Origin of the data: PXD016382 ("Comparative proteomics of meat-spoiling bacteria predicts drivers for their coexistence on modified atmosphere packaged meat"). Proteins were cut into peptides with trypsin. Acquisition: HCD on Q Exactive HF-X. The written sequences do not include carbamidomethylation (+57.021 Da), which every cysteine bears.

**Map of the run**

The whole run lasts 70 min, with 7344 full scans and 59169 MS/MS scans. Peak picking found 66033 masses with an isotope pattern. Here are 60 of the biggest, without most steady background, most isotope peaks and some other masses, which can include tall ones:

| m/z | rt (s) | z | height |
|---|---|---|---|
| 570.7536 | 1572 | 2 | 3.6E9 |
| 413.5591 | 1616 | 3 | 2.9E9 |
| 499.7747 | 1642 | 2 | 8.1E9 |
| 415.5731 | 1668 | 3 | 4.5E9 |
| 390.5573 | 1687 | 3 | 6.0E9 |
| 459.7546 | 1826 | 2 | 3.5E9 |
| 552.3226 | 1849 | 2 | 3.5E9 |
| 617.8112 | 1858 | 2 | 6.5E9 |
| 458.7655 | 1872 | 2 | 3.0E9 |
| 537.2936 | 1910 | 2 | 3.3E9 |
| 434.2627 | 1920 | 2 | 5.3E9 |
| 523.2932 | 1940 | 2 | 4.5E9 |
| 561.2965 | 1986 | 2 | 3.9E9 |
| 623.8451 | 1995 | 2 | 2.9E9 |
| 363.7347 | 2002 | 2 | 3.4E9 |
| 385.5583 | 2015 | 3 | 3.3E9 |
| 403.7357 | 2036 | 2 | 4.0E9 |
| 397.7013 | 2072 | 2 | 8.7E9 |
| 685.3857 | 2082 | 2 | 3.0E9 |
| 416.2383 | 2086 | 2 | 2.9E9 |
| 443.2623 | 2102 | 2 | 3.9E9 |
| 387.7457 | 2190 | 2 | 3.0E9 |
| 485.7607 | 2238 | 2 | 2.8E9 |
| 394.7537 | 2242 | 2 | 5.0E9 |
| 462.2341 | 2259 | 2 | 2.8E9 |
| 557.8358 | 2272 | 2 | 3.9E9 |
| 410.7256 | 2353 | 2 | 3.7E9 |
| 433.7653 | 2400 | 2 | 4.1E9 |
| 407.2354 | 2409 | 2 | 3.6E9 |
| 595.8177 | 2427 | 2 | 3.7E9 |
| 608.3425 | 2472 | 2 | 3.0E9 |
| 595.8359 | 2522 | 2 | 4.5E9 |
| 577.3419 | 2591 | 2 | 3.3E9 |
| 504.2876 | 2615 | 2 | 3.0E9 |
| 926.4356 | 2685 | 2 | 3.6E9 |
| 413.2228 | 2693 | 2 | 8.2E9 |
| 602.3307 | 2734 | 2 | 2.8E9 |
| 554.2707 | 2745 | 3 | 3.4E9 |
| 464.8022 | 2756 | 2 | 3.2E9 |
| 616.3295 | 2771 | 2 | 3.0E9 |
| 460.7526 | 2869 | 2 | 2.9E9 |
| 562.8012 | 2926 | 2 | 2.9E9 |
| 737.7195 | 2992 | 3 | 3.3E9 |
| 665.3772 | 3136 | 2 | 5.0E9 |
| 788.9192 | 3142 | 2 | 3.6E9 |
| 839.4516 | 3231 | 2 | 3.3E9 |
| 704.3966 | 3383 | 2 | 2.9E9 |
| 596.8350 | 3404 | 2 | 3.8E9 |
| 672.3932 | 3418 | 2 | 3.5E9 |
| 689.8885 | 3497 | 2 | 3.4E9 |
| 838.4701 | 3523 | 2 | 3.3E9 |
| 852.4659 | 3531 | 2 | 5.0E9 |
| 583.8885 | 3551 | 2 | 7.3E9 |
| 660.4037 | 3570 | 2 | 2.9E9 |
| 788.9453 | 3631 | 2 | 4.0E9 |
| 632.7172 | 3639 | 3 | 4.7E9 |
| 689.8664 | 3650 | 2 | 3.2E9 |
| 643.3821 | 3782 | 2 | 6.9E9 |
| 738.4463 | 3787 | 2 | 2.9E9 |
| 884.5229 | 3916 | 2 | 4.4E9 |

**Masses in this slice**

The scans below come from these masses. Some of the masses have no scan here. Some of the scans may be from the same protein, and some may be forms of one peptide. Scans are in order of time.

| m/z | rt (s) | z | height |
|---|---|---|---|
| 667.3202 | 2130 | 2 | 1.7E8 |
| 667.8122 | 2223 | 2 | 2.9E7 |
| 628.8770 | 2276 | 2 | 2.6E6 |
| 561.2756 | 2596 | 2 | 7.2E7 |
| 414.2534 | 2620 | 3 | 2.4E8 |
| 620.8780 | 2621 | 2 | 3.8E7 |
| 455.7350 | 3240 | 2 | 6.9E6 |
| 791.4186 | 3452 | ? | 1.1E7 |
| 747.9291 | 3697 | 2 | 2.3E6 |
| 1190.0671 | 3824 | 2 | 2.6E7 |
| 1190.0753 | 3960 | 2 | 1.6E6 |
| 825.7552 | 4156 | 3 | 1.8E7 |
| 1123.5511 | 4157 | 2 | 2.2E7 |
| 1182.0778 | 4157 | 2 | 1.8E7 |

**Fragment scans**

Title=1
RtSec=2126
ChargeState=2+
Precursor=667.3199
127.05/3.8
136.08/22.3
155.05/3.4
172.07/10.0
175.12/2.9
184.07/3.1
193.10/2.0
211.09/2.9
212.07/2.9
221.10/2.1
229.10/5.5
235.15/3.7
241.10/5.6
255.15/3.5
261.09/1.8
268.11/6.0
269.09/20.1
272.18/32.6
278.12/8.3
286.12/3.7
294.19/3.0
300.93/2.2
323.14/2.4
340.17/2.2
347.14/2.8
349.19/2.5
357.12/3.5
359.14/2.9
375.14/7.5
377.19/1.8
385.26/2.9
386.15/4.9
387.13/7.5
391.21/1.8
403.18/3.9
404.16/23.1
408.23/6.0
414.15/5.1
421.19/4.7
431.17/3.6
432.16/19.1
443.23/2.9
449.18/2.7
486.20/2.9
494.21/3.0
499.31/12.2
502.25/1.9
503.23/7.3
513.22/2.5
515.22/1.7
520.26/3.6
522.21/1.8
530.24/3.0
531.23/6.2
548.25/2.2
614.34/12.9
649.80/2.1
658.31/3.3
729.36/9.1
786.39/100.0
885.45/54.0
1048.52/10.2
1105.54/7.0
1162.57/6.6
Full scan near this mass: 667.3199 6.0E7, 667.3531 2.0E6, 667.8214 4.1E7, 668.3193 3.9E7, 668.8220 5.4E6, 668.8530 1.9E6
Assignments: y1 (175.12); y2 (272.18); y3 (385.26); y4 (499.31); y5 (614.34); y6 (729.36); y7 (786.39); y8 (885.45); y8++ (443.23); y9 (1048.52); y10 (1105.54); y11 (1162.57); b2 (172.07); b3 (229.10); b4 (286.12); b5 (449.18); b6 (548.25); y2-NH3 (255.15); b2-NH3 (155.05); b3-H2O (211.09); b3-NH3 (212.07); b4-H2O (268.11); b4-NH3 (269.09); b5-H2O (431.17); b5-NH3 (432.16); b6-H2O (530.24); b6-NH3 (531.23); a5 (421.19); a6 (520.26); parent-H2O++ (658.31); int(GY-CO) (193.10); int(GY) (221.10); int(GGY) (278.12); int(GGYV) (377.19); imm(Y) (136.08)
Proposed peptides:
  GNGGYVGDDNIPR, probability 98%

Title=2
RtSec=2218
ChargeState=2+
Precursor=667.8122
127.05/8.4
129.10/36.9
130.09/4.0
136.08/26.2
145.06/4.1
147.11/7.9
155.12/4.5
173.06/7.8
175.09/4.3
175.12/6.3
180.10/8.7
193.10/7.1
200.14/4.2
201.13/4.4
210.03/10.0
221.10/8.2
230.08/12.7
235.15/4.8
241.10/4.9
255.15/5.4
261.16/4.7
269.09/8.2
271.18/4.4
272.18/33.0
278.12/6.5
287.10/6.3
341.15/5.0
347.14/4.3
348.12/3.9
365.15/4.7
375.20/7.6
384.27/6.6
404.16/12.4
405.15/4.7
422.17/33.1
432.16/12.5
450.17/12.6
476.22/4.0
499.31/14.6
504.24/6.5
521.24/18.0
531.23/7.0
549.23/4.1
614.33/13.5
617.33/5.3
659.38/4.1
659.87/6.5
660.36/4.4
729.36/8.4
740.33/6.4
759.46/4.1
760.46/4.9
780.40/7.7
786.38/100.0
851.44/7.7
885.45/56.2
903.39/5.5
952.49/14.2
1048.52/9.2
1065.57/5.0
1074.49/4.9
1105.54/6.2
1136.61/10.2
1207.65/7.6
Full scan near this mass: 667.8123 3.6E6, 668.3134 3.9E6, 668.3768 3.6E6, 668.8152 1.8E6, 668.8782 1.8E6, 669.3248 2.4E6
Compared with scan 1, the neutral mass is about 0.98 Da heavier. Shared peaks include scan 1's y2, y4, y5, y6, y7, y8, y9 and y10. Moved by the same mass: that scan's b2 to 173.06, b3 to 230.08, b4 to 287.10, b5 to 450.17, b6 to 549.23.
Assignments: y1 (175.12); y2 (272.18); y4 (499.31); y5 (614.33); y6 (729.36); y7 (786.38); y8 (885.45); y9 (1048.52); y10 (1105.54); b2 (173.06); b3 (230.08); b4 (287.10); b5 (450.17); b6 (549.23); y2-NH3 (255.15); b4-H2O (269.09); b5-H2O (432.16); b6-H2O (531.23); a2 (145.06); a5 (422.17); a6 (521.24); int(GY-CO) (193.10); int(GY) (221.10); int(GGY) (278.12); imm(Y) (136.08)
Proposed peptides:
  GN(deam)GGYVGDDNIPR, probability 98%

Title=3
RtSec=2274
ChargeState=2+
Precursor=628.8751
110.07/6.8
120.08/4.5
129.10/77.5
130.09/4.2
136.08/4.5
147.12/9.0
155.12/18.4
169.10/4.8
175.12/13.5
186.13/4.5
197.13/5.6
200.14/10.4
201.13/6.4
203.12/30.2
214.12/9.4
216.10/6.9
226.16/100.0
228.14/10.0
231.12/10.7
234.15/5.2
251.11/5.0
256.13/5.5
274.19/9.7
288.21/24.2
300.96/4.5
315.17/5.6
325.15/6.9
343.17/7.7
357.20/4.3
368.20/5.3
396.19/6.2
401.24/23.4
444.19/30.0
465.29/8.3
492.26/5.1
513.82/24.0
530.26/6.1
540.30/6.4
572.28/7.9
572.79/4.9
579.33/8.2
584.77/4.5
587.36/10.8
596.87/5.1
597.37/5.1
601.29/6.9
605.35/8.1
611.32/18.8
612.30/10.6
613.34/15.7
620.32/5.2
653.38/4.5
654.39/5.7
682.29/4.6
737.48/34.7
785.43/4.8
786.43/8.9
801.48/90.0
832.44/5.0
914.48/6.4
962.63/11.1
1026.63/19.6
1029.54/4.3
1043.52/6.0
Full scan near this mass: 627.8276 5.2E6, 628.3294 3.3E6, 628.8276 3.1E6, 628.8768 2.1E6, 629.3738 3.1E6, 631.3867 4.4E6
Assignments: y1 (175.12); y2 (274.19); y4 (492.26); y5 (605.35); y7 (801.48); y7++ (401.24); y8++ (465.29); y9 (1026.63); y9++ (513.82); b2 (231.12); y7-CH4SO (737.48); y9-CH4SO (962.63); a2 (203.12); int(MPK) (357.20)
Proposed peptides:
  VMPKPVIAM(ox)VR, probability 99%

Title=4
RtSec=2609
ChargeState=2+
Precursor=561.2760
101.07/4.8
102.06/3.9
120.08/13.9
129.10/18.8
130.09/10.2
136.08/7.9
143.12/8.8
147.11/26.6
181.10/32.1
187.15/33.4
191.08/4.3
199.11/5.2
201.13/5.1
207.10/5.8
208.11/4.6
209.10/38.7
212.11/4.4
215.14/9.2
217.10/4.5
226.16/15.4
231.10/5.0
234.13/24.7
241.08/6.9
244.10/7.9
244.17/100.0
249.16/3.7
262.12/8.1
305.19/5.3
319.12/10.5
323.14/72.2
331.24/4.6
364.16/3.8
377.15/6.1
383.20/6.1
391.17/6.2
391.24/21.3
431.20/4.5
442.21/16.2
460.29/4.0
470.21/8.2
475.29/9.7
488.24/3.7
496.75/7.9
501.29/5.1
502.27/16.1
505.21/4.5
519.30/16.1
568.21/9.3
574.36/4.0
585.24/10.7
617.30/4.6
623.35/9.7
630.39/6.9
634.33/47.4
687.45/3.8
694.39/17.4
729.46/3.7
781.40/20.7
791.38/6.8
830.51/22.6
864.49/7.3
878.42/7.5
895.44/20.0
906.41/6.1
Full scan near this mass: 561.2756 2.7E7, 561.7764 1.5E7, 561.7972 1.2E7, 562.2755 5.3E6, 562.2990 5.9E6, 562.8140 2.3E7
Assignments: y1 (147.11); y2 (244.17); y3 (391.24); y4 (519.30); y5 (634.33); y6 (781.40); y7 (895.44); y8++ (496.75); y1-H2O (129.10); y1-NH3 (130.09); y2-H2O (226.16); y4-H2O (501.29); y4-NH3 (502.27); y5-NH3 (617.30); y7-NH3 (878.42); y8-NH3++ (488.24); b2-H2O (209.10); b3-H2O (323.14); b4-H2O (470.21); b5-H2O (585.24); a1 (102.06); a2 (199.11); int(PN) (212.11); int(NF-CO) (234.13); int(DQ) (244.10); int(NF) (262.12); int(NFD) (377.15); int(FDQ) (391.17); int(NFDQ) (505.21); imm(Q) (101.07); imm(F) (120.08)
Proposed peptides:
  EPNFDQFPK, probability 99%

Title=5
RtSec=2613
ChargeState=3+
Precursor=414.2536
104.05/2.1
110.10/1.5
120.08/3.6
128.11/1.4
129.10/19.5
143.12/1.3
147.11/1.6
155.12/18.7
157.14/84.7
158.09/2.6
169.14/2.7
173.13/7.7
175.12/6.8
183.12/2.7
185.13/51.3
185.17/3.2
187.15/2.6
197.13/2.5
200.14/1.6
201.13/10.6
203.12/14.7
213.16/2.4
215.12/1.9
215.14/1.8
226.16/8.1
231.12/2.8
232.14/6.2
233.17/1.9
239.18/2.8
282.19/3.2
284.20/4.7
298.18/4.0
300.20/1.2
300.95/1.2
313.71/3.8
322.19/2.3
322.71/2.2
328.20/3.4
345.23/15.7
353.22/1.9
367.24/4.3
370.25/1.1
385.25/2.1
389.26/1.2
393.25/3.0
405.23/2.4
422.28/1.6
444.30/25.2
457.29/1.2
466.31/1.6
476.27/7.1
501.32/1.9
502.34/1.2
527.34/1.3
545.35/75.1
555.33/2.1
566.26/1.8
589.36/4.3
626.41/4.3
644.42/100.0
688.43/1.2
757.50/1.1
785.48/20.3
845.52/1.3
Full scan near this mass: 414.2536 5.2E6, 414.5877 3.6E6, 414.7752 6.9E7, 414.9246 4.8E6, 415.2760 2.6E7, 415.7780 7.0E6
Against scan 3, the neutral mass is about 16.00 Da lighter. Recurring here: that scan's b2 and y1. Moved by the same mass, divided by the ion's charge: that scan's y4 to 476.27, y5 to 589.36, y7 to 785.48, y7++ to 393.25, y8++ to 457.29.
Assignments: y1 (175.12); y3 (405.23); y4 (476.27); y5 (589.36); y6 (688.43); y7 (785.48); y7++ (393.25); y8++ (457.29); b2 (231.12); y1-NH3 (158.09); a2 (203.12); imm(M) (104.05)
Proposed peptides:
  VMPKPVIAMVR, probability 90%

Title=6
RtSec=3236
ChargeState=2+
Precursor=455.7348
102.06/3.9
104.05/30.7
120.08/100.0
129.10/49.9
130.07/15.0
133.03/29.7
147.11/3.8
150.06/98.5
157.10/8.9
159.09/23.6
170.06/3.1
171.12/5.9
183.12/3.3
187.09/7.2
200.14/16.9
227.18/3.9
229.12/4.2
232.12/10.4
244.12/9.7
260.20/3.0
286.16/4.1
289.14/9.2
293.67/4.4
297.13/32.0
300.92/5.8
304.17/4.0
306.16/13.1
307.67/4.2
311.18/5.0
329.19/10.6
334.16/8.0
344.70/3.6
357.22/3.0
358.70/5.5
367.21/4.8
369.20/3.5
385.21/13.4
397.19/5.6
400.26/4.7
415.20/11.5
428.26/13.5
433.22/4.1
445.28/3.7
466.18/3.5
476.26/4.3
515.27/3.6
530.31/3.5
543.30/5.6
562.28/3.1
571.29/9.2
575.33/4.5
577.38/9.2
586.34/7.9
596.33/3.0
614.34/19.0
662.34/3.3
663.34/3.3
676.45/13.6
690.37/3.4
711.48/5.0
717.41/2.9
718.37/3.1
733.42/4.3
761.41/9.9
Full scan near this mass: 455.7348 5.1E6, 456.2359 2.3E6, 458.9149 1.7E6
Assignments: y1 (150.06); y2 (297.13); b2 (200.14); b3 (329.19); b4 (428.26); b5 (614.34); b5++ (307.67); b6 (761.41); b2-NH3 (183.12); b3-H2O (311.18); b5-H2O (596.33); a4 (400.26); a5 (586.34); a6 (733.42); int(EV) (229.12); int(WF-CO) (306.16); int(WF) (334.16); int(KEV) (357.22); int(EVW-H2O) (397.19); int(EVW) (415.20); int(EVWF) (562.28); imm(E) (102.06); imm(M) (104.05); imm(F) (120.08); imm(W) (159.09)
Proposed peptides:
  AKEVWFM, probability 95%

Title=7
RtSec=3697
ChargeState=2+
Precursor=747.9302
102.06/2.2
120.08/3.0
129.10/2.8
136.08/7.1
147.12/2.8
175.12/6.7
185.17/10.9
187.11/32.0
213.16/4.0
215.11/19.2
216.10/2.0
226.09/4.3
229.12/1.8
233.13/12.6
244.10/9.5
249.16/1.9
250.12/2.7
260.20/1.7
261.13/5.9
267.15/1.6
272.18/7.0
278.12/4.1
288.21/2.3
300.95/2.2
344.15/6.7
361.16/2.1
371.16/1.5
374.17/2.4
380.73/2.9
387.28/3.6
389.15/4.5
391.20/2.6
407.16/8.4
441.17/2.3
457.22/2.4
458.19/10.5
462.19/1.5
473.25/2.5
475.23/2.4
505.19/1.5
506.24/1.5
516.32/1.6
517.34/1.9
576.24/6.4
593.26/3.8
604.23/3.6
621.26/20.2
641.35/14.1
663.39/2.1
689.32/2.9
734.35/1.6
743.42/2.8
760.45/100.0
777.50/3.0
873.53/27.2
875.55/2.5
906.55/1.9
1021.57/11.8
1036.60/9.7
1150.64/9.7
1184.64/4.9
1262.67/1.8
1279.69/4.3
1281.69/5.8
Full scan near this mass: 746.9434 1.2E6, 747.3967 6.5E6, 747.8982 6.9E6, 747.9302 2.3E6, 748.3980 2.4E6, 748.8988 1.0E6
Assignments: no assignments
Proposed peptides: no peptide assigned

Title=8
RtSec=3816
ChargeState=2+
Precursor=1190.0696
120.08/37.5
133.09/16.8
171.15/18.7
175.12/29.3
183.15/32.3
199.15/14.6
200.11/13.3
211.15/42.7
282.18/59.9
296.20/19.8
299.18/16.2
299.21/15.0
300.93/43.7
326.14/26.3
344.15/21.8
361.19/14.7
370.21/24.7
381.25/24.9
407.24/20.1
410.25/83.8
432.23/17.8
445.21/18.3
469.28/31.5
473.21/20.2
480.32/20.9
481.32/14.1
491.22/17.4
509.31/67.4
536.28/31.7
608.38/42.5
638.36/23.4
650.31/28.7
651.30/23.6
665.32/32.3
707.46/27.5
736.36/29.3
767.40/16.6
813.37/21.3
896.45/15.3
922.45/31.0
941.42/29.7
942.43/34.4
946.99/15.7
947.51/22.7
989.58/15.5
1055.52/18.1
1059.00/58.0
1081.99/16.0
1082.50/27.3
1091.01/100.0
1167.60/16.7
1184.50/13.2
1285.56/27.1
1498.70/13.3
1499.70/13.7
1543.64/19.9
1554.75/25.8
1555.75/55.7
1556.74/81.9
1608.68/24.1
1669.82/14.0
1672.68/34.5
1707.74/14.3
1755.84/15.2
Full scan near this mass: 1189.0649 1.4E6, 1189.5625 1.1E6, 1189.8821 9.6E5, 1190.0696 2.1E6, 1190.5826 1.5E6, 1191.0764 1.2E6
Assignments: y3 (407.24); y4 (536.28); y5 (665.32); y6 (736.36); y7 (922.45); y9 (1184.50); y10 (1285.56); y12 (1543.64); y13 (1672.68); y18++ (1091.01); b2 (199.15); b3 (296.20); b5 (480.32); b6 (608.38); b7 (707.46); y15-H2O++ (941.42); y18-CH4SO++ (1059.00); y18-H2O++ (1081.99); y18-NH3++ (1082.50); a2 (171.15); int(PLA) (282.18); int(AQV) (299.18); int(VPLA) (381.25); int(PLAQ) (410.25); int(PLAQV) (509.31); int(PLAQVE) (638.36)
Proposed peptides:
  VVPLAQVEEETM(ox)DWAEEM(ox)LK, probability 90%
Probably co-isolated: EVDFMSIGTNDLIQYSMAADR, 2+, precursor 1188.56. Ions: y1 (175.12); b3 (344.15); y3 (361.19); y4 (432.23); b4 (491.22); y7 (813.37); y10 (1167.60)

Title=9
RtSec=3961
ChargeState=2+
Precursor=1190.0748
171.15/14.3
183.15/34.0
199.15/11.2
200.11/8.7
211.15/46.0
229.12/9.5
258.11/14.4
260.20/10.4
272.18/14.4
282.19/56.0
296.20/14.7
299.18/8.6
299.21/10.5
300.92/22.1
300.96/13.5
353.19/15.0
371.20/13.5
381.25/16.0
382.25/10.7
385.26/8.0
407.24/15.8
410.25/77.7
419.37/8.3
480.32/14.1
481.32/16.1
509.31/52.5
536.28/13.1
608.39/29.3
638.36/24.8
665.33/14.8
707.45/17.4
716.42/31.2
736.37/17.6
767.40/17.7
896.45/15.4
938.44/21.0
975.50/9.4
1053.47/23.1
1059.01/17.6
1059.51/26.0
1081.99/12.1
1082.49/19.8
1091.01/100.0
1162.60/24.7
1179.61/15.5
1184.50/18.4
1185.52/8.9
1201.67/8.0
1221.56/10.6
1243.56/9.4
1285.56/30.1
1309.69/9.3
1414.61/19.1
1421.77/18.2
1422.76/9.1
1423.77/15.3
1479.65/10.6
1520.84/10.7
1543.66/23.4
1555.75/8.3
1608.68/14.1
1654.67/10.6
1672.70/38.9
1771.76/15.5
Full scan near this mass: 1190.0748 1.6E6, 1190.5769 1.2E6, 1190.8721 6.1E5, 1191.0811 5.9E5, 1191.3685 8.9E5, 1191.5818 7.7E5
Same precursor as scan 8, but 2 min later. A modification may sit on another residue here, which would move the fragments between the two sites. Shared peaks include scan 8's y4, y5, y6, y9, y10, y12, y13 and y18++.
Assignments: y2 (260.20); y3 (407.24); y4 (536.28); y5 (665.33); y6 (736.37); y7 (938.44); y8 (1053.47); y9 (1184.50); y10 (1285.56); y11 (1414.61); y12 (1543.66); y13 (1672.70); y14 (1771.76); y18++ (1091.01); b2 (199.15); b3 (296.20); b5 (480.32); b6 (608.39); b7 (707.45); y10-CH4SO (1221.56); y12-CH4SO (1479.65); y13-H2O (1654.67); y18-CH4SO++ (1059.01); y18-H2O++ (1081.99); y18-NH3++ (1082.49); a2 (171.15); int(PLA) (282.19); int(AQV) (299.18); int(VPLA) (381.25); int(PLAQ) (410.25); int(PLAQV) (509.31); int(PLAQVE) (638.36); y18-CH4SO++ M+1 (1059.51)
Proposed peptides:
  VVPLAQVEEETMDW(ox)AEEM(ox)LK, probability 60%
  VVPLAQVEEETM(ox)DWAEEM(ox)LK, probability 35%

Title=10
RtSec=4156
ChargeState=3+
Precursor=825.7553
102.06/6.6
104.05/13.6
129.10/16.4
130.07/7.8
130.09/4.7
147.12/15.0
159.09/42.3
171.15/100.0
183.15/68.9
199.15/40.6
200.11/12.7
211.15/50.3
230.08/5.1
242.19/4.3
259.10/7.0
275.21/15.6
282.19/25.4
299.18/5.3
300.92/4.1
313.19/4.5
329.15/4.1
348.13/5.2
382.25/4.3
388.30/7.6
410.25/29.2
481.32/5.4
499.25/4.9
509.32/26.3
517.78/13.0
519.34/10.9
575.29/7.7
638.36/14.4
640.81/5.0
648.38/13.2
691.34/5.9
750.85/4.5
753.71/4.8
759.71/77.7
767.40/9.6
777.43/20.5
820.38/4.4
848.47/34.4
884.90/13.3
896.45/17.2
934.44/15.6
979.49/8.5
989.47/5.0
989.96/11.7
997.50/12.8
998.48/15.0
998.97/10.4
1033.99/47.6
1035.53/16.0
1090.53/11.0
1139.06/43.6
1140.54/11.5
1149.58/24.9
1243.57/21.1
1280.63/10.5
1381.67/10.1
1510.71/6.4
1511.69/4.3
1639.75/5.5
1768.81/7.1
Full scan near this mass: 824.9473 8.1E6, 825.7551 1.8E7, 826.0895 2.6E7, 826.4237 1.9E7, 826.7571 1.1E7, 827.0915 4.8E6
Relative to scan 8, this peptide measures about 96.12 Da heavier. Shared peaks include scan 8's b2. Moved by the same mass, divided by the ion's charge: scan 8's y9 to 1280.63 (y10 here), y10 to 1381.67 (y11 here), y12 to 1639.75 (y13 here), y13 to 1768.81 (y14 here), y18++ to 1139.06 (y19++ here).
Assignments: y1 (147.12); y2 (275.21); y3 (388.30); y4 (519.34); y5 (648.38); y6 (777.43); y7 (848.47); y8++ (517.78); y9 (1149.58); y9++ (575.29); y10 (1280.63); y10++ (640.81); y11 (1381.67); y11++ (691.34); y12 (1510.71); y13 (1639.75); y13++ (820.38); y14 (1768.81); y14++ (884.90); y15++ (934.44); y16++ (998.48); y17++ (1033.99); y18++ (1090.53); y19++ (1139.06); y19+++ (759.71); b2 (199.15); y1-H2O (129.10); y1-NH3 (130.09); y16-H2O++ (989.47); y16-NH3++ (989.96); a2 (171.15); int(PL-CO) (183.15); int(AQ) (200.11); int(PL) (211.15); int(LK) (242.19); int(EE) (259.10); int(PLA) (282.19); int(AQV) (299.18); int(LAQ) (313.19); int(TMD) (348.13); int(PLAQ) (410.25); int(PLAQV) (509.32); int(PLAQVE) (638.36); imm(E) (102.06); imm(M) (104.05); imm(W) (159.09)
Proposed peptides:
  VVPLAQVEEETMDWAEEMLKK, probability 99%

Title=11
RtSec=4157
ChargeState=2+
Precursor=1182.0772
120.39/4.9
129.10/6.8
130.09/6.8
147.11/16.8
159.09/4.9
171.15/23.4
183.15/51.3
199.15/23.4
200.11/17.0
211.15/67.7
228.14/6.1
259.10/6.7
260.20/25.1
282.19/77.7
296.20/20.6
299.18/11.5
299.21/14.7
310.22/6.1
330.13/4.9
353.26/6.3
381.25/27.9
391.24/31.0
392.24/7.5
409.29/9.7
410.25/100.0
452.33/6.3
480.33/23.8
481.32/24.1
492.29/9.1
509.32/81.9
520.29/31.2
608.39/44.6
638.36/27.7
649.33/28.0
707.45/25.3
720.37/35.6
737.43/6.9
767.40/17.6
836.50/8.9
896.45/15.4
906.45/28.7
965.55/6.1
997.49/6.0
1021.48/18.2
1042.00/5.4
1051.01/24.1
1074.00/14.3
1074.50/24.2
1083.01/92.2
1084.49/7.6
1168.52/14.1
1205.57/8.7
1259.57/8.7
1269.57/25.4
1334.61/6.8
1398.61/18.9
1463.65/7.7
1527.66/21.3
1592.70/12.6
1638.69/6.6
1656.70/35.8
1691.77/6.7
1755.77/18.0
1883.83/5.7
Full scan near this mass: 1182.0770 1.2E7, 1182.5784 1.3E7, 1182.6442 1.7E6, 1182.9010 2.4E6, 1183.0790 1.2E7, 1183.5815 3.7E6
Against scan 8, this peptide measures about 15.98 Da lighter. The peaks in common include scan 8's b2, b3, b5, b6 and b7. Moved by the same mass: scan 8's y3 to 391.24, y4 to 520.29, y5 to 649.33, y6 to 720.37, y7 to 906.45.
Assignments: y1 (147.11); y2 (260.20); y3 (391.24); y4 (520.29); y5 (649.33); y6 (720.37); y7 (906.45); y8 (1021.48); y9 (1168.52); y10 (1269.57); y11 (1398.61); y12 (1527.66); y13 (1656.70); y14 (1755.77); y15 (1883.83); y18++ (1083.01); b2 (199.15); b3 (296.20); b4 (409.29); b5 (480.33); b6 (608.39); b7 (707.45); b8 (836.50); b9 (965.55); y1-H2O (129.10); y1-NH3 (130.09); y10-CH4SO (1205.57); y11-CH4SO (1334.61); y12-CH4SO (1463.65); y13-CH4SO (1592.70); y13-H2O (1638.69); y14-CH4SO (1691.77); y18-CH4SO++ (1051.01); y18-H2O++ (1074.00); y18-NH3++ (1074.50); a2 (171.15); a5 (452.33); int(PL-CO) (183.15); int(AQ) (200.11); int(PL) (211.15); int(QV) (228.14); int(EE) (259.10); int(PLA) (282.19); int(AQV) (299.18); int(VPL) (310.22); int(AEE) (330.13); int(VPLA) (381.25); int(PLAQ) (410.25); int(PLAQV) (509.32); int(PLAQVE) (638.36); imm(W) (159.09)
Proposed peptides:
  VVPLAQVEEETM(ox)DWAEEMLK, probability 99%

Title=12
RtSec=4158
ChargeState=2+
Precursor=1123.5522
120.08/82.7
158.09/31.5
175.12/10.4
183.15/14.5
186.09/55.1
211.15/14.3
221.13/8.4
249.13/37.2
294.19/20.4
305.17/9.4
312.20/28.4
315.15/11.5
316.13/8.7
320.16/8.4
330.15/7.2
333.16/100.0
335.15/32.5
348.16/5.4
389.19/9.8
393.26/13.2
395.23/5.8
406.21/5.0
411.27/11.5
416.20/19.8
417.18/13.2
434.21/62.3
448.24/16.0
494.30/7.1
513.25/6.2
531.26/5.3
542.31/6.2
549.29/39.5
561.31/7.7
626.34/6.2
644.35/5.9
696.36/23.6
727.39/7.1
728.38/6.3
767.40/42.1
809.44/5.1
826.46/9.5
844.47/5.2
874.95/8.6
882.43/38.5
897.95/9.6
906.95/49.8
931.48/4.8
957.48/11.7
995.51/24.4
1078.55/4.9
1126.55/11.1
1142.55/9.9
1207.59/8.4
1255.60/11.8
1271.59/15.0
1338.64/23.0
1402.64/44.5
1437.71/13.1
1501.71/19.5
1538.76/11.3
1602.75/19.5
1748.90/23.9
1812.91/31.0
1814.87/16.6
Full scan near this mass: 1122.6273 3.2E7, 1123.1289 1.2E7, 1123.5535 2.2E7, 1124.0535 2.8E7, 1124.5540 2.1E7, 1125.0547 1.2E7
Assignments: y1 (175.12); y2 (335.15); y3 (448.24); y4 (549.29); y5 (696.36); y6 (767.40); y7 (882.43); y8 (995.51); y9 (1142.55); y10 (1271.59); y11 (1402.64); y12 (1501.71); y13 (1602.75); y15 (1812.91); y15++ (906.95); y16++ (957.48); b2 (186.09); b3 (333.16); b4 (434.21); b5 (531.26); b6 (644.35); b8 (844.47); y9-CH4SO (1078.55); y10-CH4SO (1207.59); y11-CH4SO (1338.64); y12-CH4SO (1437.71); y13-CH4SO (1538.76); y15-CH4SO (1748.90); y15-CH4SO++ (874.95); y15-H2O++ (897.95); b3-H2O (315.15); b3-NH3 (316.13); b4-H2O (416.20); b4-NH3 (417.18); b5-H2O (513.25); b6-H2O (626.34); b7-H2O (727.39); b7-NH3 (728.38); b8-H2O (826.46); a2 (158.09); a3 (305.17); a4 (406.21); int(PL-CO) (183.15); int(PL) (211.15); int(FT-CO) (221.13); int(FT) (249.13); int(TPL-H2O) (294.19); int(TPL) (312.20); int(AFT) (320.16); int(PLTV) (411.27); int(PLTVM) (542.31); imm(F) (120.08)
Proposed peptides:
  NAFTPLTVMEM(ox)IDAFTICR, probability 85%
  NAFTPLTVM(ox)EMIDAFTICR, probability 15%

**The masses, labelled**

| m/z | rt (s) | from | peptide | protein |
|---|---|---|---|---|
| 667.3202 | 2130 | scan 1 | GNGGYVGDDNIPR | menB |
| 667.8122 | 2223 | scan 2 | GN(deam)GGYVGDDNIPR | menB |
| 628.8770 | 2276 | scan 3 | VMPKPVIAM(ox)VR | menB |
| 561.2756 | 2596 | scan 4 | EPNFDQFPK | menB |
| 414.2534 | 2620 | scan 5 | VMPKPVIAMVR | menB |
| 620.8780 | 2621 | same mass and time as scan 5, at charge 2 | VMPKPVIAMVR | menB |
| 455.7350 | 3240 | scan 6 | AKEVWFM | menB |
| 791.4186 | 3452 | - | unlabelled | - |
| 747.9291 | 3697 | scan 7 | unlabelled | - |
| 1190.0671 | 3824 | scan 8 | VVPLAQVEEETM(ox)DWAEEM(ox)LK | menB |
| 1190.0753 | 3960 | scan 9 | VVPLAQVEEETMDW(ox)AEEM(ox)LK (site uncertain) | menB |
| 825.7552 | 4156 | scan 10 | VVPLAQVEEETMDWAEEMLKK | menB |
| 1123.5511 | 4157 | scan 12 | NAFTPLTVMEM(ox)IDAFTICR (site uncertain) | menB |
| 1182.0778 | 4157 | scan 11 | VVPLAQVEEETM(ox)DWAEEMLK | menB |

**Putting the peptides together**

- Scans 1, 2, 3, 4, 5, 6, 8, 9, 10, 11 and 12: 7 peptides of 1,4-dihydroxy-2-naphthoyl-CoA synthase (menB, A0A1D2LP08). These scans cover residues 35-53, 81-93, 105-115, 168-174, 192-212 and 263-271 of its 273 residues.